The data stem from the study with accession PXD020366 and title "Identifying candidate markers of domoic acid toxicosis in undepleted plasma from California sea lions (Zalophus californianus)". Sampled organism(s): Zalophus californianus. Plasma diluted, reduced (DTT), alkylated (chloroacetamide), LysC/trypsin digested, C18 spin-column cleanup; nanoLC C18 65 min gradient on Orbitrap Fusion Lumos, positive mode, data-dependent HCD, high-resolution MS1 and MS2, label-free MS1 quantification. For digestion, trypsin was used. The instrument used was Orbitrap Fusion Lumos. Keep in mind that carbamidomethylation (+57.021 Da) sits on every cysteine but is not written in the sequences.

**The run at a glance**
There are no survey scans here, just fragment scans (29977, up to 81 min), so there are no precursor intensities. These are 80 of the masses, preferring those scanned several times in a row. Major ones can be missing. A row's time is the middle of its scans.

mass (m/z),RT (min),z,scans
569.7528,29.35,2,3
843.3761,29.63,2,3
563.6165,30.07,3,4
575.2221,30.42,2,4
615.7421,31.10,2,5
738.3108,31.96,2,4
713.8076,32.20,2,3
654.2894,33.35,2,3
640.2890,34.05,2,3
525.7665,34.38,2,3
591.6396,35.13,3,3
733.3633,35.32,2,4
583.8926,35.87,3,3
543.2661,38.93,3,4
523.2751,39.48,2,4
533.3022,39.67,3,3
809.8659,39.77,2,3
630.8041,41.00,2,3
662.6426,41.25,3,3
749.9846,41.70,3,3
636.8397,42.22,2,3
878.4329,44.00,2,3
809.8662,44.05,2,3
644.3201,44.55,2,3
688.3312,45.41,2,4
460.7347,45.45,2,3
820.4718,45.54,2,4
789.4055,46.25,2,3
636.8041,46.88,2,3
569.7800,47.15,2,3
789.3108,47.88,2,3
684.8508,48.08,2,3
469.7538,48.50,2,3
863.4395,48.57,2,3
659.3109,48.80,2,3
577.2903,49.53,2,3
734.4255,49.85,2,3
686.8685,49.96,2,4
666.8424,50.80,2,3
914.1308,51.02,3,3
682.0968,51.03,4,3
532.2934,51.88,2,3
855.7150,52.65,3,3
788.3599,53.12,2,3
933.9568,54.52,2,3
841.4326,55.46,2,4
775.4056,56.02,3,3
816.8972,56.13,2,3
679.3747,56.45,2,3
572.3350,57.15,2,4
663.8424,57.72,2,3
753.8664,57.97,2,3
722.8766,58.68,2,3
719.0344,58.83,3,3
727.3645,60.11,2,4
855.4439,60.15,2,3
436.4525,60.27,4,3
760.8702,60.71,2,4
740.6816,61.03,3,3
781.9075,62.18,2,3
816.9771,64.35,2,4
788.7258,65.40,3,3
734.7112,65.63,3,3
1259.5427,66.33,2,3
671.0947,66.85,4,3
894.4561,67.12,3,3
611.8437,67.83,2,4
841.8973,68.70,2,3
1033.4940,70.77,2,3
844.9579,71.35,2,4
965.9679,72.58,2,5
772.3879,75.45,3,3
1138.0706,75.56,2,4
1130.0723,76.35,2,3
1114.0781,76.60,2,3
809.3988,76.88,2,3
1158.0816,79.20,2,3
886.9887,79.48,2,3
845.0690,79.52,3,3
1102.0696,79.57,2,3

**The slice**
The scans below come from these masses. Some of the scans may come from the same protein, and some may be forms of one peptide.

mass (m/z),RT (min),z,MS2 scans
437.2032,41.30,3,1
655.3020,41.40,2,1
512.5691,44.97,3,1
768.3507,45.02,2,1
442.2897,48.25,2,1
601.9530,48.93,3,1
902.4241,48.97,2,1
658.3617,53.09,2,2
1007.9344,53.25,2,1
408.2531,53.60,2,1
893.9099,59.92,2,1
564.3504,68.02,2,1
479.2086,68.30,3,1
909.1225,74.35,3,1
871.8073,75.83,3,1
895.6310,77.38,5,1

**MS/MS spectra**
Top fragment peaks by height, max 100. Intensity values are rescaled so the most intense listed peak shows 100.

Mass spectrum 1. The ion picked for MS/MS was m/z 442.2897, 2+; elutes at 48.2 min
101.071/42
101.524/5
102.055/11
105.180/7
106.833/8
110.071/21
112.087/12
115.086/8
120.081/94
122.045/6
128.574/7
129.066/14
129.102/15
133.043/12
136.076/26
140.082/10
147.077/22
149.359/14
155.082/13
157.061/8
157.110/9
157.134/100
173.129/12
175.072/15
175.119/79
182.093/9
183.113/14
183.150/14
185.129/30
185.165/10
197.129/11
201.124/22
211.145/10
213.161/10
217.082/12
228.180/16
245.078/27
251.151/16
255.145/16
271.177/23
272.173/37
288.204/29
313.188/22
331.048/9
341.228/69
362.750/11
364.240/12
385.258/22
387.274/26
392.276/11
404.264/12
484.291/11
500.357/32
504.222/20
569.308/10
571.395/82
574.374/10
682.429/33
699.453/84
Proposed peptide: ALQALVLR, almost certain
Source protein: Monocyte differentiation antigen CD14 (CD14, A0A6J2DZM4)
Annotation: 101.071 [immonium Q] | 112.087 [immonium R-NH3] | 157.110 [y1-H2O] | 157.134 [a2] | 175.119 [y1] | 185.129 [b2] | 185.165 [internal-LV-CO] | 213.161 [internal-LV] | 271.177 [y2-NH3] | 288.204 [y2] | 313.188 [b3] | 387.274 [y3] | 500.357 [y4] | 571.395 [y5] | 682.429 [y6-NH3] | 699.453 [y6]

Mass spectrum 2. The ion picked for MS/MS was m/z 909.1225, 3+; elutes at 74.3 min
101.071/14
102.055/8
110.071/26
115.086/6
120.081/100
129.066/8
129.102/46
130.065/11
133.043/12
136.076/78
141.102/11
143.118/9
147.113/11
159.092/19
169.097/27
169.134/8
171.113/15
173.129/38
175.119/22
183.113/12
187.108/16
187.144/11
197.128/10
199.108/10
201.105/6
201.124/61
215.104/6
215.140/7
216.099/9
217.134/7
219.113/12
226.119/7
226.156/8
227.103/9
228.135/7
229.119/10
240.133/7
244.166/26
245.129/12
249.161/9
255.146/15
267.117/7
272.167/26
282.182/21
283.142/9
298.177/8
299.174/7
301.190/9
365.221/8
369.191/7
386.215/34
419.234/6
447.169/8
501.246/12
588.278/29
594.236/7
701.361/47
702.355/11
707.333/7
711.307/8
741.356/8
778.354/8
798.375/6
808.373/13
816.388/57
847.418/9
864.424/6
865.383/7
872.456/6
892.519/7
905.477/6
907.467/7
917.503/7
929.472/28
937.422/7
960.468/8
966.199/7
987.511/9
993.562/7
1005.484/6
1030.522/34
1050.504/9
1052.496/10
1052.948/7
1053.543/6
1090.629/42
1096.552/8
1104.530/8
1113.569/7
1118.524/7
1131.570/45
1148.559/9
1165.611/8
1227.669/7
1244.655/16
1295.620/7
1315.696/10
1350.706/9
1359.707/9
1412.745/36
Proposed peptide: SLAFSCAQLSTFPALTTLDLSDNPR, almost certain
Source protein: Monocyte differentiation antigen CD14 (CD14, A0A6J2DZM4)
Annotation: 101.071 [immonium Q] | 120.081 [immonium F] | 133.043 [immonium C(cam)] | 141.102 [internal-PA-CO] | 169.097 [internal-PA] | 173.129 [a2] | 175.119 [y1] | 183.113 [b2-H2O] | 187.144 [internal-LT-CO] | 197.128 [internal-LT-H2O] | 201.124 [b2] | 215.140 [internal-LT] | 217.134 [internal-FP-CO] | 219.113 [internal-AF] | 229.119 [internal-LD] | 244.166 [a3] | 245.129 [internal-FP] | 255.146 [y2-NH3] | 282.182 [internal-PAL] | 369.191 [y3-NH3] | 386.215 [y3] | 419.234 [b4] | 447.169 [internal-SCAQ] | 501.246 [y4] | 588.278 [y5] | 701.361 [y6] | 798.375 [y7-H2O] | 816.388 [y7] | 865.383 [b8] | 929.472 [y8] | 960.468 [b9-H2O] | 1030.522 [y9] | 1113.569 [y10-H2O] | 1131.570 [y10] | 1148.559 [b11-H2O] | 1244.655 [y11] | 1295.620 [b12-H2O] | 1315.696 [y12] | 1412.745 [y13]

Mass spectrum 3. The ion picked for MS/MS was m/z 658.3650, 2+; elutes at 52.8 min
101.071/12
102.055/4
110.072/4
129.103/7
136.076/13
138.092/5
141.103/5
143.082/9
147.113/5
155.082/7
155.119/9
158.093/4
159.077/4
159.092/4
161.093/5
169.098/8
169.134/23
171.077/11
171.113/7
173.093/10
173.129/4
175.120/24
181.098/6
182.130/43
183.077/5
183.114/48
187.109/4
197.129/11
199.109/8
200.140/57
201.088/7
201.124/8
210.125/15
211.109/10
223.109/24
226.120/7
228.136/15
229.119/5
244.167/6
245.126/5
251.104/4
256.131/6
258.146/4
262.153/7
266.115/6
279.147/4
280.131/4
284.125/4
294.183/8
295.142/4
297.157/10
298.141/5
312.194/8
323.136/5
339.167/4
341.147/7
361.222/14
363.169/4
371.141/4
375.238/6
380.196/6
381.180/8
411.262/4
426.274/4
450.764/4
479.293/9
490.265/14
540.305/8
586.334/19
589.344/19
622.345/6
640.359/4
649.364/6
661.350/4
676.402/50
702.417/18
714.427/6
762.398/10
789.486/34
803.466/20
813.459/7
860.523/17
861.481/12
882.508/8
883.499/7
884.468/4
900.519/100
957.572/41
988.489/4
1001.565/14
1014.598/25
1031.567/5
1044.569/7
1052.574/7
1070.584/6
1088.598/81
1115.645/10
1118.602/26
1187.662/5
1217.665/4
Proposed peptide: EATGPALSTLSLR, almost certain
Source protein: Monocyte differentiation antigen CD14 (CD14, A0A6J2DZM4)
Annotation: 102.055 [a1] | 158.093 [y1-NH3] | 173.093 [a2] | 175.120 [y1] | 183.077 [b2-H2O] | 201.088 [b2] | 226.120 [internal-GPA] | 256.131 [internal-TGP] | 284.125 [b3-H2O] | 341.147 [b4-H2O] | 375.238 [y3] | 479.293 [y9^2] | 649.364 [prec-H2O^2] | 676.402 [y6] | 789.486 [y7] | 860.523 [y8] | 957.572 [y9] | 1014.598 [y10] | 1115.645 [y11]

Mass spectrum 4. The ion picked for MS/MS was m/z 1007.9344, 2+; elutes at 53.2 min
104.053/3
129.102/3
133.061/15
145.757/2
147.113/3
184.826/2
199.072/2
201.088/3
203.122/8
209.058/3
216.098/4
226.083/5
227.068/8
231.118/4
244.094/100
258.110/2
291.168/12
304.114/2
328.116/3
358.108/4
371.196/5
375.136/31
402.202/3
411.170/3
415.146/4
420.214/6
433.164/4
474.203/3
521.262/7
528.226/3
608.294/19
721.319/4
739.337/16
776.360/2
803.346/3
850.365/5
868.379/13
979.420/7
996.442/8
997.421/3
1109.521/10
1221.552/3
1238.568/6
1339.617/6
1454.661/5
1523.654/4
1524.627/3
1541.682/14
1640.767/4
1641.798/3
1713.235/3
Proposed peptide: DQMVSDTELQEMSTEGSK, almost certain
Source protein: Clusterin (CLU, A0A6J2DAG9)
Annotation: 104.053 [immonium M] | 129.102 [y1-H2O] | 147.113 [y1] | 203.122 [internal-MV-CO] | 216.098 [a2] | 226.083 [b2-H2O] | 227.068 [b2-NH3] | 231.118 [internal-MV] | 244.094 [b2] | 258.110 [internal-QE] | 291.168 [y3] | 304.114 [internal-SDT] | 358.108 [b3-NH3] | 371.196 [internal-ELQ] | 375.136 [b3] | 402.202 [y4-H2O] | 420.214 [y4] | 474.203 [b4] | 521.262 [y5] | 608.294 [y6] | 721.319 [y7-H2O] | 739.337 [y7] | 850.365 [y8-H2O] | 868.379 [y8] | 979.420 [y9-NH3] | 996.442 [y9] | 1109.521 [y10] | 1221.552 [y11-NH3] | 1238.568 [y11] | 1339.617 [y12] | 1454.661 [y13] | 1523.654 [y14-H2O] | 1524.627 [y14-NH3] | 1541.682 [y14] | 1640.767 [y15]

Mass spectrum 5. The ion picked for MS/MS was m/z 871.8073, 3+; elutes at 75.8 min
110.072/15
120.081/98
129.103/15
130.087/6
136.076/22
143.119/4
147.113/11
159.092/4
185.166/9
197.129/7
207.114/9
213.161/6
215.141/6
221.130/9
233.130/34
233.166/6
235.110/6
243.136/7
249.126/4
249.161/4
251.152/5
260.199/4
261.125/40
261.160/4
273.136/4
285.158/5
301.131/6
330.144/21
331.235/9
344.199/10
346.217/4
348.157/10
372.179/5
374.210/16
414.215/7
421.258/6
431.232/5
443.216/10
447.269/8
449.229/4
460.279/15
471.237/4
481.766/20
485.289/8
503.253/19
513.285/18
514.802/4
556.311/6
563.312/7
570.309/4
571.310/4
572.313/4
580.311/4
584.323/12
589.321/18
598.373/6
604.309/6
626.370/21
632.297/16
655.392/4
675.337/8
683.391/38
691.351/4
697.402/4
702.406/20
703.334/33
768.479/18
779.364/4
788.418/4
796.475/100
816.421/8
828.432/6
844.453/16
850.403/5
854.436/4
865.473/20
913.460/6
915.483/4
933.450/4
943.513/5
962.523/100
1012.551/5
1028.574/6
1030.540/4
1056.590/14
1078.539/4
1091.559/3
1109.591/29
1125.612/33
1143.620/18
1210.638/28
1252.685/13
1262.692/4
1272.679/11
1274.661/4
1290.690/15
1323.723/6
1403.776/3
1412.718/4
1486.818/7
Proposed peptide: LVYHLGLPYSFLTFPYIEEAIK, almost certain
Source protein: Selenoprotein P (LOC113928703, A0A6J2E0G8)
Annotation: 110.072 [immonium H] | 120.081 [immonium F] | 129.103 [y1-H2O] | 130.087 [y1-NH3] | 136.076 [immonium Y] | 147.113 [y1] | 185.166 [a2] | 197.129 [internal-LT-H2O] | 207.114 [internal-SF-CO] | 213.161 [b2] | 215.141 [internal-LT] | 221.130 [internal-TF-CO] | 233.130 [internal-PY-CO] | 233.166 [internal-FL-CO] | 235.110 [internal-SF] | 243.136 [internal-IE] | 249.126 [internal-TF] | 251.152 [internal-HL] | 260.199 [y2] | 261.125 [internal-PY] | 261.160 [internal-FL] | 273.136 [internal-YH-CO] | 301.131 [internal-YH] | 330.144 [internal-PYS-H2O] | 331.235 [y3] | 348.157 [internal-PYS] | 372.179 [internal-IEE] | 374.210 [internal-LPY] | 414.215 [internal-YHL] | 421.258 [internal-HLGL] | 431.232 [internal-GLPY] | 443.216 [internal-IEEA] | 447.269 [b8^2] | 460.279 [y4] | 471.237 [internal-YHLG] | 481.766 [y8^2] | 485.289 [a4] | 503.253 [internal-PYIE] | 513.285 [b4] | 563.312 [b10-H2O^2] | 571.310 [y5-H2O] | 572.313 [b10^2] | 589.321 [y5] | 598.373 [a5] | 626.370 [b5] | 632.297 [internal-PYIEE] | 655.392 [a6] | 683.391 [b6] | 702.406 [y6] | 703.334 [internal-PYIEEA] | 768.479 [a7] | 796.475 [b7] | 865.473 [y7] | 962.523 [y8] | 1056.590 [b9] | 1109.591 [y9] | 1125.612 [b10-H2O] | 1143.620 [b10] | 1210.638 [y10] | 1262.692 [a11] | 1272.679 [b11-H2O] | 1290.690 [b11] | 1323.723 [y11] | 1403.776 [b12] | 1486.818 [b13-H2O]

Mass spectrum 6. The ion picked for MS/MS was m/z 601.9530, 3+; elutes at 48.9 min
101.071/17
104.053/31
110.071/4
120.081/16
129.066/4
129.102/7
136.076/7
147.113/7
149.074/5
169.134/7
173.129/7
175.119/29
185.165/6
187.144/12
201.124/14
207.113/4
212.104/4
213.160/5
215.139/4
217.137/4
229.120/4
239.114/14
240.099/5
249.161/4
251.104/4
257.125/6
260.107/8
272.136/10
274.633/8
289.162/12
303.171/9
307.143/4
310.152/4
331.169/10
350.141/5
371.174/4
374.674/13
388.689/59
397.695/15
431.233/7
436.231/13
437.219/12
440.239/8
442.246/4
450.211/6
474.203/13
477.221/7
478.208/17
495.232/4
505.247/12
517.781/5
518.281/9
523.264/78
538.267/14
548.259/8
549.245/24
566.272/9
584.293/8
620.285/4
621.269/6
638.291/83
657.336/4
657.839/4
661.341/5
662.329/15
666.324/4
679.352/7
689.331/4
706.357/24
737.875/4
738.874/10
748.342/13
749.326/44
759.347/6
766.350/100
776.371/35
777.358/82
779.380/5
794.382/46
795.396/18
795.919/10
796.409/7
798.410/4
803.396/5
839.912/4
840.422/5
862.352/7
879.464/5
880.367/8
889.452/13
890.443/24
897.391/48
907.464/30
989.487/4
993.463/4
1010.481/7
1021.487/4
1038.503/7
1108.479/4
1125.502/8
Proposed peptide: QQTHALDIMQDSFNR, almost certain
Source protein: Clusterin (CLU, A0A6J2DAG9)
Annotation: 101.071 [a1] | 104.053 [immonium M] | 110.071 [immonium H] | 120.081 [immonium F] | 175.119 [y1] | 201.124 [internal-LD-CO] | 229.120 [internal-LD] | 239.114 [b2-H2O] | 240.099 [b2-NH3] | 257.125 [b2] | 260.107 [internal-MQ] | 272.136 [y2-NH3] | 274.633 [b5-H2O^2] | 289.162 [y2] | 310.152 [internal-THA] | 374.674 [y6-H2O^2] | 388.689 [b7-H2O^2] | 397.695 [b7^2] | 436.231 [y3] | 437.219 [internal-HALD] | 477.221 [b4-H2O] | 478.208 [b4-NH3] | 495.232 [b4] | 505.247 [y4-H2O] | 523.264 [y4] | 548.259 [b5-H2O] | 549.245 [b5-NH3] | 566.272 [b5] | 620.285 [y5-H2O] | 621.269 [y5-NH3] | 638.291 [y5] | 661.341 [b6-H2O] | 662.329 [b6-NH3] | 679.352 [b6] | 748.342 [y6-H2O] | 749.326 [y6-NH3] | 766.350 [y6] | 776.371 [b7-H2O] | 777.358 [b7-NH3] | 794.382 [b7] | 880.367 [y7-NH3] | 889.452 [b8-H2O] | 890.443 [b8-NH3] | 897.391 [y7] | 907.464 [b8] | 1010.481 [y8] | 1021.487 [b9-NH3] | 1038.503 [b9] | 1108.479 [y9-NH3] | 1125.502 [y9]

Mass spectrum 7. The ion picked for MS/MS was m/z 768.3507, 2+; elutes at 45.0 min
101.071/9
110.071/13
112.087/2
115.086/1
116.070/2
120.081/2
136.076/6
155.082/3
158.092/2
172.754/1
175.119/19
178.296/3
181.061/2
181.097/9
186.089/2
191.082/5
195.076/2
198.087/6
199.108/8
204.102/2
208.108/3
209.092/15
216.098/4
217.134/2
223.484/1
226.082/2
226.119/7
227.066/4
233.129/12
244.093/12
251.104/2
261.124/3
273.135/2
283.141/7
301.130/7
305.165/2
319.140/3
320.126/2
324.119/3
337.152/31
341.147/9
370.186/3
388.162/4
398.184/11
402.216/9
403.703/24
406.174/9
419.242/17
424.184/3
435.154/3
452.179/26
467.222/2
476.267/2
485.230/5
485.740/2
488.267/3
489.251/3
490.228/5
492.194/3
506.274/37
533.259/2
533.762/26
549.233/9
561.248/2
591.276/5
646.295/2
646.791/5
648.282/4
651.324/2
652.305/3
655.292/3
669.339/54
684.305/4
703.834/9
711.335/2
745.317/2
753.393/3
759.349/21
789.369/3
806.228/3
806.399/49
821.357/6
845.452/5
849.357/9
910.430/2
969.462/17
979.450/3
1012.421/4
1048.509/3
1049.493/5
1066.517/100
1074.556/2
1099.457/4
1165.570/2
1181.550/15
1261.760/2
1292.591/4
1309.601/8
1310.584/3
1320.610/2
Proposed peptide: EPQDPYHYSPFR, almost certain
Source protein: Clusterin (CLU, A0A6J2DAG9)
Annotation: 101.071 [immonium Q] | 110.071 [immonium H] | 112.087 [immonium R-NH3] | 120.081 [immonium F] | 136.076 [immonium Y] | 158.092 [y1-NH3] | 175.119 [y1] | 199.108 [a2] | 209.092 [b2-H2O] | 216.098 [internal-QD-CO] | 226.119 [internal-PQ] | 233.129 [internal-PY-CO] | 244.093 [internal-QD] | 251.104 [internal-YS] | 261.124 [internal-PY] | 273.135 [internal-YH-CO] | 301.130 [internal-YH] | 305.165 [y2-NH3] | 337.152 [b3-H2O] | 341.147 [internal-PQD] | 388.162 [internal-HYS] | 398.184 [internal-PYH] | 402.216 [y3-NH3] | 403.703 [y6^2] | 419.242 [y3] | 452.179 [b4-H2O] | 485.230 [y7^2] | 488.267 [y4-H2O] | 489.251 [y4-NH3] | 506.274 [y4] | 533.762 [y8^2] | 549.233 [b5-H2O] | 561.248 [internal-PYHY] | 591.276 [y9^2] | 646.295 [y10-H2O^2] | 646.791 [y10-NH3^2] | 648.282 [internal-PYHYS] | 651.324 [y5-H2O] | 652.305 [y5-NH3] | 669.339 [y5] | 703.834 [y11^2] | 759.349 [prec-H2O^2] | 789.369 [y6-NH3] | 806.399 [y6] | 849.357 [b7-H2O] | 969.462 [y7] | 1012.421 [b8-H2O] | 1048.509 [y8-H2O] | 1049.493 [y8-NH3] | 1066.517 [y8] | 1099.457 [b9-H2O] | 1181.550 [y9] | 1309.601 [y10]

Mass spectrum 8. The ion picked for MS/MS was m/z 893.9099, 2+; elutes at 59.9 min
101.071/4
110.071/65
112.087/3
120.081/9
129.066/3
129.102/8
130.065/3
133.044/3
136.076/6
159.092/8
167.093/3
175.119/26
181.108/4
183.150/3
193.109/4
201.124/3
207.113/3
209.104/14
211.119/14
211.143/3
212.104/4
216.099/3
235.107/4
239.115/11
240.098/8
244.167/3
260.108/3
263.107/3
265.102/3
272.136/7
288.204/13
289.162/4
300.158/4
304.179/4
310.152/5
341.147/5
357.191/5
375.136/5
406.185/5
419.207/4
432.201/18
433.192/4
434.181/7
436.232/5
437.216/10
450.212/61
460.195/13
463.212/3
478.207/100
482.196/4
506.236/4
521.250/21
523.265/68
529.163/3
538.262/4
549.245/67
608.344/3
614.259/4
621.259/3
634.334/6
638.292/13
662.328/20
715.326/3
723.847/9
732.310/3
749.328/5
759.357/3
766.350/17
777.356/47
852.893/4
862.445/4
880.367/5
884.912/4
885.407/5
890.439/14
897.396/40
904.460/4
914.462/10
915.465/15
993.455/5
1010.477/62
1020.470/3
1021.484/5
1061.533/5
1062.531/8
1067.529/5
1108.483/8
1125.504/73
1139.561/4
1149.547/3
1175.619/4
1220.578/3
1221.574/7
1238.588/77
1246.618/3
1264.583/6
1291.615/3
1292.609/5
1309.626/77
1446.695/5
Relative to scan 6, the neutral mass is about 17.03 Da lighter. Recurring here: scan 6's y2, y3, y4, y5, y6, y7, y8 and y9. Moved by the same mass: scan 6's b2 to 240.098, b4 to 478.207, b5 to 549.245, b6 to 662.328, b7 to 777.356.
Proposed peptide: (-17.03)-QQTHALDIMQDSFNR, almost certain
Source protein: Clusterin (CLU, A0A6J2DAG9)
Annotation: 101.071 [immonium Q] | 110.071 [immonium H] | 112.087 [immonium R-NH3] | 120.081 [immonium F] | 175.119 [y1] | 181.108 [internal-HA-CO] | 207.113 [internal-SF-CO] | 209.104 [internal-HA] | 211.119 [internal-TH-CO] | 212.104 [a2] | 235.107 [internal-SF] | 239.115 [internal-TH] | 240.098 [b2] | 260.108 [internal-MQ] | 272.136 [y2-NH3] | 289.162 [y2] | 300.158 [internal-ALD] | 310.152 [internal-THA] | 341.147 [b3] | 375.136 [internal-MQD] | 419.207 [y3-NH3] | 436.232 [y3] | 437.216 [internal-HALD] | 450.212 [a4] | 460.195 [b4-H2O] | 478.207 [b4] | 506.236 [y4-NH3] | 521.250 [a5] | 523.265 [y4] | 549.245 [b5] | 621.259 [y5-NH3] | 634.334 [a6] | 638.292 [y5] | 662.328 [b6] | 715.326 [y12-NH3^2] | 723.847 [y12^2] | 749.328 [y6-NH3] | 766.350 [y6] | 777.356 [b7] | 862.445 [a8] | 880.367 [y7-NH3] | 884.912 [prec-H2O^2] | 885.407 [prec-NH3^2] | 890.439 [b8] | 897.396 [y7] | 993.455 [y8-NH3] | 1010.477 [y8] | 1021.484 [b9] | 1108.483 [y9-NH3] | 1125.504 [y9] | 1149.547 [b10] | 1220.578 [y10-H2O] | 1238.588 [y10] | 1291.615 [y11-H2O] | 1292.609 [y11-NH3] | 1309.626 [y11] | 1446.695 [y12]

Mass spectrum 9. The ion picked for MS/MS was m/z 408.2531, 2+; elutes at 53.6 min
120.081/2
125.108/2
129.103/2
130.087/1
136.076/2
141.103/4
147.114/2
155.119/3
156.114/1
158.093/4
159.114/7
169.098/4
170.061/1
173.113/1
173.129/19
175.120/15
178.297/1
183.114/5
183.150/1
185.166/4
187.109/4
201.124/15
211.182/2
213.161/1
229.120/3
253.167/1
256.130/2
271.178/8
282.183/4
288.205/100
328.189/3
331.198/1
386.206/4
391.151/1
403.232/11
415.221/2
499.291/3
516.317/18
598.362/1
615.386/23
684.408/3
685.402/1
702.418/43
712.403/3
Proposed peptide: LSVLDLR, almost certain
Source protein: Monocyte differentiation antigen CD14 (CD14, A0A6J2DZM4)
Annotation: 158.093 [y1-NH3] | 159.114 [internal-SV-CO] | 169.098 [internal-SV-H2O] | 173.129 [a2] | 175.120 [y1] | 183.114 [b2-H2O] | 185.166 [internal-VL-CO] | 187.109 [internal-SV] | 201.124 [b2] | 213.161 [internal-VL] | 229.120 [internal-LD] | 271.178 [y2-NH3] | 282.183 [b3-H2O] | 288.205 [y2] | 328.189 [internal-VLD] | 386.206 [y3-NH3] | 403.232 [y3] | 415.221 [internal-SVLD] | 499.291 [y4-NH3] | 516.317 [y4] | 598.362 [y5-NH3] | 615.386 [y5] | 684.408 [y6-H2O] | 702.418 [y6]

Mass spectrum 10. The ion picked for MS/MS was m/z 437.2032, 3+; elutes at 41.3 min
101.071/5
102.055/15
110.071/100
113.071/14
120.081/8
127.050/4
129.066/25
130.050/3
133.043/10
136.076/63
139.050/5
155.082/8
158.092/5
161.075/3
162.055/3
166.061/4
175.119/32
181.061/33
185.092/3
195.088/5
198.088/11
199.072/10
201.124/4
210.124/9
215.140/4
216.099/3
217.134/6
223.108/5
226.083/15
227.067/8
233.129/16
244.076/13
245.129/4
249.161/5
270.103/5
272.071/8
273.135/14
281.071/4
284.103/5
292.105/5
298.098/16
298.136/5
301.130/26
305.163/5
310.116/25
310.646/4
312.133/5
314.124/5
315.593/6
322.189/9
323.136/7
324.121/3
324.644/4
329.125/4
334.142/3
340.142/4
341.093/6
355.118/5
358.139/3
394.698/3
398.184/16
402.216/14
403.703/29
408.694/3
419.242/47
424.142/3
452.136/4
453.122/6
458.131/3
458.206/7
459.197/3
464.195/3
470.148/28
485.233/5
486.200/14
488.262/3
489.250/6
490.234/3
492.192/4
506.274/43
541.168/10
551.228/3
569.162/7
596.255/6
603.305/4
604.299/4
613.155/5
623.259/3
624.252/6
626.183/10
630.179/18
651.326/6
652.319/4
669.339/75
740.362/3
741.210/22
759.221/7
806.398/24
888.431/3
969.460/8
Compared with scan 7, this peptide measures about 226.10 Da lighter. Shared peaks include scan 7's y1, y3, y4, y5, y6, y6^2, y7 and y7^2.
Proposed peptide: QDPYHYSPFR, almost certain
Source protein: Clusterin (CLU, A0A6J2DAG9)
Annotation: 101.071 [a1] | 110.071 [immonium H] | 120.081 [immonium F] | 136.076 [immonium Y] | 158.092 [y1-NH3] | 175.119 [y1] | 185.092 [internal-SP] | 210.124 [y3^2] | 216.099 [a2] | 226.083 [b2-H2O] | 227.067 [b2-NH3] | 245.129 [y4-NH3^2] | 273.135 [internal-YH-CO] | 301.130 [internal-YH] | 305.163 [y2-NH3] | 312.133 [b5-H2O^2] | 322.189 [y2] | 323.136 [b3-H2O] | 324.121 [b3-NH3] | 394.698 [y6-H2O^2] | 398.184 [internal-PYH] | 402.216 [y3-NH3] | 403.703 [y6^2] | 419.242 [y3] | 464.195 [internal-YHY] | 485.233 [y7^2] | 486.200 [b4-H2O] | 488.262 [y4-H2O] | 489.250 [y4-NH3] | 506.274 [y4] | 551.228 [internal-YHYS] | 623.259 [b5-H2O] | 651.326 [y5-H2O] | 669.339 [y5] | 806.398 [y6] | 969.460 [y7]

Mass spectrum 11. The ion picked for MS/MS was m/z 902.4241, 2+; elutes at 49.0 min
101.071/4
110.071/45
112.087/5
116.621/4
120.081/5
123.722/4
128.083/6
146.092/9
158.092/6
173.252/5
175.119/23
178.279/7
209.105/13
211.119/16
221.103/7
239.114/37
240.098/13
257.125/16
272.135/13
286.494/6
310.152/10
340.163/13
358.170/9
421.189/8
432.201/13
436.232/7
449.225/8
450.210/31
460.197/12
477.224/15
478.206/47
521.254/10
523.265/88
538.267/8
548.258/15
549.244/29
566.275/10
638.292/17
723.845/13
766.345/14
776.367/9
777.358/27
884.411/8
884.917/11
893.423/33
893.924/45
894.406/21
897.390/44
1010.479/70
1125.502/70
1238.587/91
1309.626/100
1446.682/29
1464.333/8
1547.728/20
The same neutral mass as scan 6, in a different charge state and at about the same time. Recurring here: that scan's y1, y3, y4, y5, y6, y7, y8 and y9.
Proposed peptide: QQTHALDIMQDSFNR, almost certain
Source protein: Clusterin (CLU, A0A6J2DAG9)
Annotation: 101.071 [a1] | 110.071 [immonium H] | 112.087 [immonium R-NH3] | 120.081 [immonium F] | 158.092 [y1-NH3] | 175.119 [y1] | 209.105 [internal-HA] | 239.114 [b2-H2O] | 240.098 [b2-NH3] | 257.125 [b2] | 272.135 [y2-NH3] | 310.152 [internal-THA] | 340.163 [b3-H2O] | 358.170 [b3] | 436.232 [y3] | 477.224 [b4-H2O] | 478.206 [b4-NH3] | 523.265 [y4] | 548.258 [b5-H2O] | 549.244 [b5-NH3] | 566.275 [b5] | 638.292 [y5] | 723.845 [y12^2] | 766.345 [y6] | 776.367 [b7-H2O] | 777.358 [b7-NH3] | 893.423 [prec-H2O^2] | 893.924 [prec-NH3^2] | 897.390 [y7] | 1010.479 [y8] | 1125.502 [y9] | 1238.587 [y10] | 1309.626 [y11] | 1446.682 [y12] | 1547.728 [y13]

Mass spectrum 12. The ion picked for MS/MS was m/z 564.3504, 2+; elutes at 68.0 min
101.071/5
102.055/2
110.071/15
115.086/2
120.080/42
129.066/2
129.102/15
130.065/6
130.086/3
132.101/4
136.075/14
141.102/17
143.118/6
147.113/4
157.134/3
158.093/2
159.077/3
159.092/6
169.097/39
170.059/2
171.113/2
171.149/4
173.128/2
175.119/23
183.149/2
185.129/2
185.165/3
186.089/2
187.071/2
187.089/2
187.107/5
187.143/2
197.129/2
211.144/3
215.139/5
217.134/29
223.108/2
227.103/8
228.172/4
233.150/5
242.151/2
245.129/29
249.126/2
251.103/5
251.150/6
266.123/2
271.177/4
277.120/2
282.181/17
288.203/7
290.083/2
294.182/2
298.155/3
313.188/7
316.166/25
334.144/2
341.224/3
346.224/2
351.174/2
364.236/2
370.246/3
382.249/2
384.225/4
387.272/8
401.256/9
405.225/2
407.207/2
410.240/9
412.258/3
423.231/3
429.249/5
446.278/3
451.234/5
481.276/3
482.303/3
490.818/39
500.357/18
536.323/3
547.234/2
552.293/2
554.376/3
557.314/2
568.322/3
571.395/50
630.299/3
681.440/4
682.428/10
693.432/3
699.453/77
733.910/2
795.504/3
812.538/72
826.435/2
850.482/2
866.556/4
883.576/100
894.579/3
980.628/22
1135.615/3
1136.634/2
Relative to scan 1, the neutral mass is about 244.12 Da heavier. The peaks in common include scan 1's y1, y2, y3, y4, y5 and y6. Moved by the same mass: that scan's b2 to 429.249 (b4 here), b3 to 557.314 (b5 here).
Proposed peptide: FPALQALVLR, almost certain
Source protein: Monocyte differentiation antigen CD14 (CD14, A0A6J2DZM4)
Annotation: 101.071 [immonium Q] | 120.080 [immonium F] | 141.102 [internal-PA-CO] | 157.134 [internal-AL-CO] | 158.093 [y1-NH3] | 169.097 [internal-PA] | 175.119 [y1] | 185.129 [internal-AL] | 217.134 [a2] | 242.151 [internal-LQ] | 245.129 [b2] | 271.177 [y2-NH3] | 282.181 [internal-PAL] | 288.203 [y2] | 298.155 [b3-H2O] | 313.188 [internal-ALQ] | 316.166 [b3] | 370.246 [y3-NH3] | 384.225 [internal-ALQA] | 387.272 [y3] | 401.256 [a4] | 410.240 [internal-PALQ] | 412.258 [internal-QALV] | 429.249 [b4] | 481.276 [internal-PALQA] | 482.303 [y9-NH3^2] | 490.818 [y9^2] | 500.357 [y4] | 557.314 [b5] | 571.395 [y5] | 682.428 [y6-NH3] | 699.453 [y6] | 795.504 [y7-NH3] | 812.538 [y7] | 866.556 [y8-NH3] | 883.576 [y8] | 980.628 [y9]

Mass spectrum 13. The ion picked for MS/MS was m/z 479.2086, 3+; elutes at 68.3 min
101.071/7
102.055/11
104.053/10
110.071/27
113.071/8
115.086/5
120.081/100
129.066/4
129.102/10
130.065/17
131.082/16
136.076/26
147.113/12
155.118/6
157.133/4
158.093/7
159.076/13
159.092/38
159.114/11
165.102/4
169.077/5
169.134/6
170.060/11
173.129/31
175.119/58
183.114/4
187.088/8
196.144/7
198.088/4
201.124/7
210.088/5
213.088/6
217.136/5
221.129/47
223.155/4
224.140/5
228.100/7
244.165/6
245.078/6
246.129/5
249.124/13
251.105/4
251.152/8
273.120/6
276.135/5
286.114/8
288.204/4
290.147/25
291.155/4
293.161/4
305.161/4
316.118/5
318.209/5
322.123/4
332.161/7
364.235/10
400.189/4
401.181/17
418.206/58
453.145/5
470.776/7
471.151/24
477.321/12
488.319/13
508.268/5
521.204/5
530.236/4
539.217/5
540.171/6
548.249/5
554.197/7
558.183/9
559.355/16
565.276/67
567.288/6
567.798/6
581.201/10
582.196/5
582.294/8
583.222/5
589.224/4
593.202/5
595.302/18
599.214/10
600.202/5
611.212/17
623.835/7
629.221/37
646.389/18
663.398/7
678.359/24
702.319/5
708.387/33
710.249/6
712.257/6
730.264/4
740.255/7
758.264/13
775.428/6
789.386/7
Proposed peptide: ASSIMDELFQDR and an aluminium ion in place of three protons (+23.958 Da), position not fixed by the fragments, highly likely
Source protein: Clusterin (CLU, A0A6J2DAG9)
Annotation: 101.071 [immonium Q] | 102.055 [immonium E] | 104.053 [immonium M] | 120.081 [immonium F] | 131.082 [a2] | 158.093 [y1-NH3] | 159.076 [b2] | 173.129 [internal-SI-CO] | 175.119 [y1] | 183.114 [internal-SI-H2O] | 201.124 [internal-SI] | 228.100 [b3-H2O] | 273.120 [y2-NH3] | 276.135 [internal-FQ] | 290.147 [y2] | 401.181 [y3-NH3] | 418.206 [y3] | 471.151 [internal-SIMD(+23.96)] | 539.217 [y8^2] | 548.249 [y4-NH3] | 565.276 [y4] | 611.212 [b6-H2O] | 629.221 [b6] | 678.359 [y5] | 730.264 [a7] | 740.255 [b7-H2O] | 758.264 [b7] | 789.386 [y6-H2O]

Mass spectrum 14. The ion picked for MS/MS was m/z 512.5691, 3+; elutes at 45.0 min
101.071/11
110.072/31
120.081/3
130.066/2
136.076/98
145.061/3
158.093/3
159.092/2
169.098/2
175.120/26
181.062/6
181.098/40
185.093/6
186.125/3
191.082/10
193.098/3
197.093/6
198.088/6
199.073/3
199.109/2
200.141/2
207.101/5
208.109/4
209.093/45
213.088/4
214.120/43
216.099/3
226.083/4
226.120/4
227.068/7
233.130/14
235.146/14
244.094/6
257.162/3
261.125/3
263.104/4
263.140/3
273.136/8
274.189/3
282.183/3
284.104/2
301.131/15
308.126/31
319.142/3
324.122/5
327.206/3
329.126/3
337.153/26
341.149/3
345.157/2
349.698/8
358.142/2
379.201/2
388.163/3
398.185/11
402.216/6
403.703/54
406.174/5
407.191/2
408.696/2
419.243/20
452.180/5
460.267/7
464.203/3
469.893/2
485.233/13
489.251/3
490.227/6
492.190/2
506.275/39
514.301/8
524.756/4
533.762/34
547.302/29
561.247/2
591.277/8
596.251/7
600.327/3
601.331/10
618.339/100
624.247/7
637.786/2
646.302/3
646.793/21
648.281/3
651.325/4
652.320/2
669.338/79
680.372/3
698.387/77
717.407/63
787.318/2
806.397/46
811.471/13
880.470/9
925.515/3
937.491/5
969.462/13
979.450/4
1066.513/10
The same neutral mass as scan 7, in a different charge state and at about the same time. Shared peaks include that scan's y5, y6, y6^2, y7, y7^2, y8, y8^2 and y9^2.
Proposed peptide: EPQDPYHYSPFR, almost certain
Source protein: Clusterin (CLU, A0A6J2DAG9)
Annotation: 101.071 [immonium Q] | 110.072 [immonium H] | 120.081 [immonium F] | 136.076 [immonium Y] | 158.093 [y1-NH3] | 175.120 [y1] | 185.093 [internal-SP] | 199.109 [a2] | 209.093 [b2-H2O] | 213.088 [internal-DP] | 216.099 [internal-QD-CO] | 226.120 [internal-PQ] | 233.130 [internal-PY-CO] | 244.094 [internal-QD] | 261.125 [internal-PY] | 273.136 [internal-YH-CO] | 301.131 [internal-YH] | 337.153 [b3-H2O] | 341.149 [internal-PQD] | 388.163 [internal-HYS] | 398.185 [internal-PYH] | 402.216 [y3-NH3] | 403.703 [y6^2] | 419.243 [y3] | 452.180 [b4-H2O] | 485.233 [y7^2] | 489.251 [y4-NH3] | 506.275 [y4] | 524.756 [y8-H2O^2] | 533.762 [y8^2] | 561.247 [internal-PYHY] | 591.277 [y9^2] | 646.302 [y10-H2O^2] | 646.793 [y10-NH3^2] | 648.281 [internal-PYHYS] | 651.325 [y5-H2O] | 669.338 [y5] | 806.397 [y6] | 969.462 [y7] | 1066.513 [y8]

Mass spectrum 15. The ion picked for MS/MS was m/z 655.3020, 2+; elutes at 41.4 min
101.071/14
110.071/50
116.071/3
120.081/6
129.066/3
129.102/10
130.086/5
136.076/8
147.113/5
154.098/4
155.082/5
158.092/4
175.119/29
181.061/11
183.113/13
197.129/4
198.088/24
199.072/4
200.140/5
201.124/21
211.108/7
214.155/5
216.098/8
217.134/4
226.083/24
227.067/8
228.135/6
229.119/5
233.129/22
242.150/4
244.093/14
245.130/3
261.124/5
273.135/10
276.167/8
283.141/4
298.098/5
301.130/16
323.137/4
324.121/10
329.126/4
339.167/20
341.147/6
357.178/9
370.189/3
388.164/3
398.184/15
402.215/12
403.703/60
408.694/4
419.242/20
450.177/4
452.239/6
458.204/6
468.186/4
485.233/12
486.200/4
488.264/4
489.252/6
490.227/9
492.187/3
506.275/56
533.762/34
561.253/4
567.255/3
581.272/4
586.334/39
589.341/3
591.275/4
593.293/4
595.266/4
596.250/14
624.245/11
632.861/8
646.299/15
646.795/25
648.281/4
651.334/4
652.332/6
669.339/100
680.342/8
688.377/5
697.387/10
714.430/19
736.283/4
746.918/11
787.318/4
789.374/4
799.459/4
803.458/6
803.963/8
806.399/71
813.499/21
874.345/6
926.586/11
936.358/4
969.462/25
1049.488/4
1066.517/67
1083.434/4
Same neutral mass as scan 10, at another charge and at about the same time. The peaks in common include scan 10's y1, y3, y4, y5, y6, y6^2, y7 and y7^2.
Proposed peptide: QDPYHYSPFR, almost certain
Source protein: Clusterin (CLU, A0A6J2DAG9)
Annotation: 101.071 [a1] | 110.071 [immonium H] | 120.081 [immonium F] | 136.076 [immonium Y] | 158.092 [y1-NH3] | 175.119 [y1] | 216.098 [a2] | 217.134 [internal-PF-CO] | 226.083 [b2-H2O] | 227.067 [b2-NH3] | 233.129 [internal-PY-CO] | 244.093 [b2] | 245.130 [internal-PF] | 261.124 [internal-PY] | 273.135 [internal-YH-CO] | 301.130 [internal-YH] | 323.137 [b3-H2O] | 324.121 [b3-NH3] | 341.147 [b3] | 388.164 [internal-HYS] | 398.184 [internal-PYH] | 402.215 [y3-NH3] | 403.703 [y6^2] | 419.242 [y3] | 485.233 [y7^2] | 486.200 [b4-H2O] | 488.264 [y4-H2O] | 489.252 [y4-NH3] | 506.275 [y4] | 533.762 [y8^2] | 591.275 [y9^2] | 624.245 [b5-NH3] | 646.299 [prec-H2O^2] | 646.795 [prec-NH3^2] | 648.281 [internal-PYHYS] | 651.334 [y5-H2O] | 669.339 [y5] | 789.374 [y6-NH3] | 806.399 [y6] | 874.345 [b7-NH3] | 969.462 [y7] | 1049.488 [y8-NH3] | 1066.517 [y8]

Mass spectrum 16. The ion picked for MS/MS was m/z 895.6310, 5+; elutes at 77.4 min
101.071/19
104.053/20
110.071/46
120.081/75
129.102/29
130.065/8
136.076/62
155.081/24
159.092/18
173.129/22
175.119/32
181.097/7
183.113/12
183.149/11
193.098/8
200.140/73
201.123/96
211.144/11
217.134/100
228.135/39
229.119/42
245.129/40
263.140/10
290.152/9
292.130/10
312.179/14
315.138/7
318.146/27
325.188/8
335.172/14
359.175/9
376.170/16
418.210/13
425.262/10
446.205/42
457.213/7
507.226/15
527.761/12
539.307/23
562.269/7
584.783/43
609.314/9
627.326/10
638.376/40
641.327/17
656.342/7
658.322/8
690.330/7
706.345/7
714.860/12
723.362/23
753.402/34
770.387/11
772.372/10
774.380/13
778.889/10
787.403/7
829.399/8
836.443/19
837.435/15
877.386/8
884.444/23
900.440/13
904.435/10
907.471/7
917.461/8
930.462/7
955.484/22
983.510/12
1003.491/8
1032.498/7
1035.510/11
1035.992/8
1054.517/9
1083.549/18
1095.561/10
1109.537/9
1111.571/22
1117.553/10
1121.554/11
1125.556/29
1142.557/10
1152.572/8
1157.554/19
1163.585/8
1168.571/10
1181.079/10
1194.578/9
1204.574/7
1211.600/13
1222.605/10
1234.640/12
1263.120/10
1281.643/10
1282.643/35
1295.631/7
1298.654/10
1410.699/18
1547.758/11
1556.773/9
Proposed peptide: NIMPFPGYQPLN(+0.98)FHNIFQPFFDM(+15.99)IHQAQQAMDVNLHR picked at isotope +1, less likely; or N(+0.98)IMPFPGYQPLNFHNIFQPFFDM(+15.99)IHQAQQAMDVNLHR picked at isotope +1, less likely; or NIMPFPGYQPLNFHN(+0.98)IFQPFFDM(+15.99)IHQAQQAMDVNLHR picked at isotope +1, less likely; or NIMPFPGYQPLNFHNIFQPFFDM(+15.99)IHQAQQAMDVNLHR picked at isotope +2, less likely
Source protein: Clusterin (CLU, A0A6J2DAG9), if the peptide is right
Annotation (best match): 101.071 [immonium Q] | 104.053 [immonium M] | 110.071 [immonium H] | 120.081 [immonium F] | 136.076 [immonium Y] | 175.119 [y1] | 200.140 [a2] | 228.135 [b2] | 312.179 [y2] | 318.146 [internal-PGY] | 359.175 [b3] | 376.170 [internal-MPF] | 425.262 [y3] | 446.205 [internal-PGYQ] | 507.226 [internal-PFFD] | 539.307 [y4] | 562.269 [internal-PFPGY] | 638.376 [y5] | 656.342 [internal-PGYQPL] | 690.330 [internal-PFPGYQ] | 753.402 [y6] | 774.380 [y13^2] | 829.399 [b14^2] | 884.444 [y7] | 904.435 [y15^2] | 955.484 [y8] | 1083.549 [y9] | 1125.556 [y19-CH4SO^2] | 1142.557 [y28^3] | 1157.554 [y19^2] | 1194.578 [y10-NH3] | 1211.600 [y10] | 1282.643 [y11] | 1410.699 [y12] | 1547.758 [y13]

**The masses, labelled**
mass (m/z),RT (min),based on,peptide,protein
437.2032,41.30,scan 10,QDPYHYSPFR,CLU
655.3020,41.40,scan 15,QDPYHYSPFR,CLU
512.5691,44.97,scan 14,EPQDPYHYSPFR,CLU
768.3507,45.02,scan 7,EPQDPYHYSPFR,CLU
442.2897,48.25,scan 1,ALQALVLR,CD14
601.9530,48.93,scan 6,QQTHALDIMQDSFNR,CLU
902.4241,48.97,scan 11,QQTHALDIMQDSFNR,CLU
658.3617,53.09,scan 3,EATGPALSTLSLR,CD14
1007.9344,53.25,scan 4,DQMVSDTELQEMSTEGSK,CLU
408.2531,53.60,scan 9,LSVLDLR,CD14
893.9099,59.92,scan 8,(-17.03)-QQTHALDIMQDSFNR,CLU
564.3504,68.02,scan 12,FPALQALVLR,CD14
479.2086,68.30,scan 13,"ASSIMDELFQDR and an aluminium ion in place of three protons (+23.958 Da), position not fixed by the fragments",CLU
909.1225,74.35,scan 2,SLAFSCAQLSTFPALTTLDLSDNPR,CD14
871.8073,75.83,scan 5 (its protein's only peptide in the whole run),LVYHLGLPYSFLTFPYIEEAIK,Selenoprotein P (A0A6J2E0G8) (rests on one peptide)
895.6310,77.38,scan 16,NIMPFPGYQPLN(+0.98)FHNIFQPFFDM(+15.99)IHQAQQAMDVNLHR picked at isotope +1 (only a guess),"CLU, if the peptide is right"

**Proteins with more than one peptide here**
- Scans 1, 2, 3, 9 and 12: 5 peptides of Monocyte differentiation antigen CD14 (CD14, A0A6J2DZM4). These scans cover residues 234-246, 278-302, 317-326 and 394-400 of its 470 residues.
- Scans 4, 6, 7, 8, 10, 11, 13, 14 and 15: 5 peptides of Clusterin (CLU, A0A6J2DAG9). These scans cover residues 22-39, 167-193 and 198-209 of its 444 residues. Scan 16 may belong here too.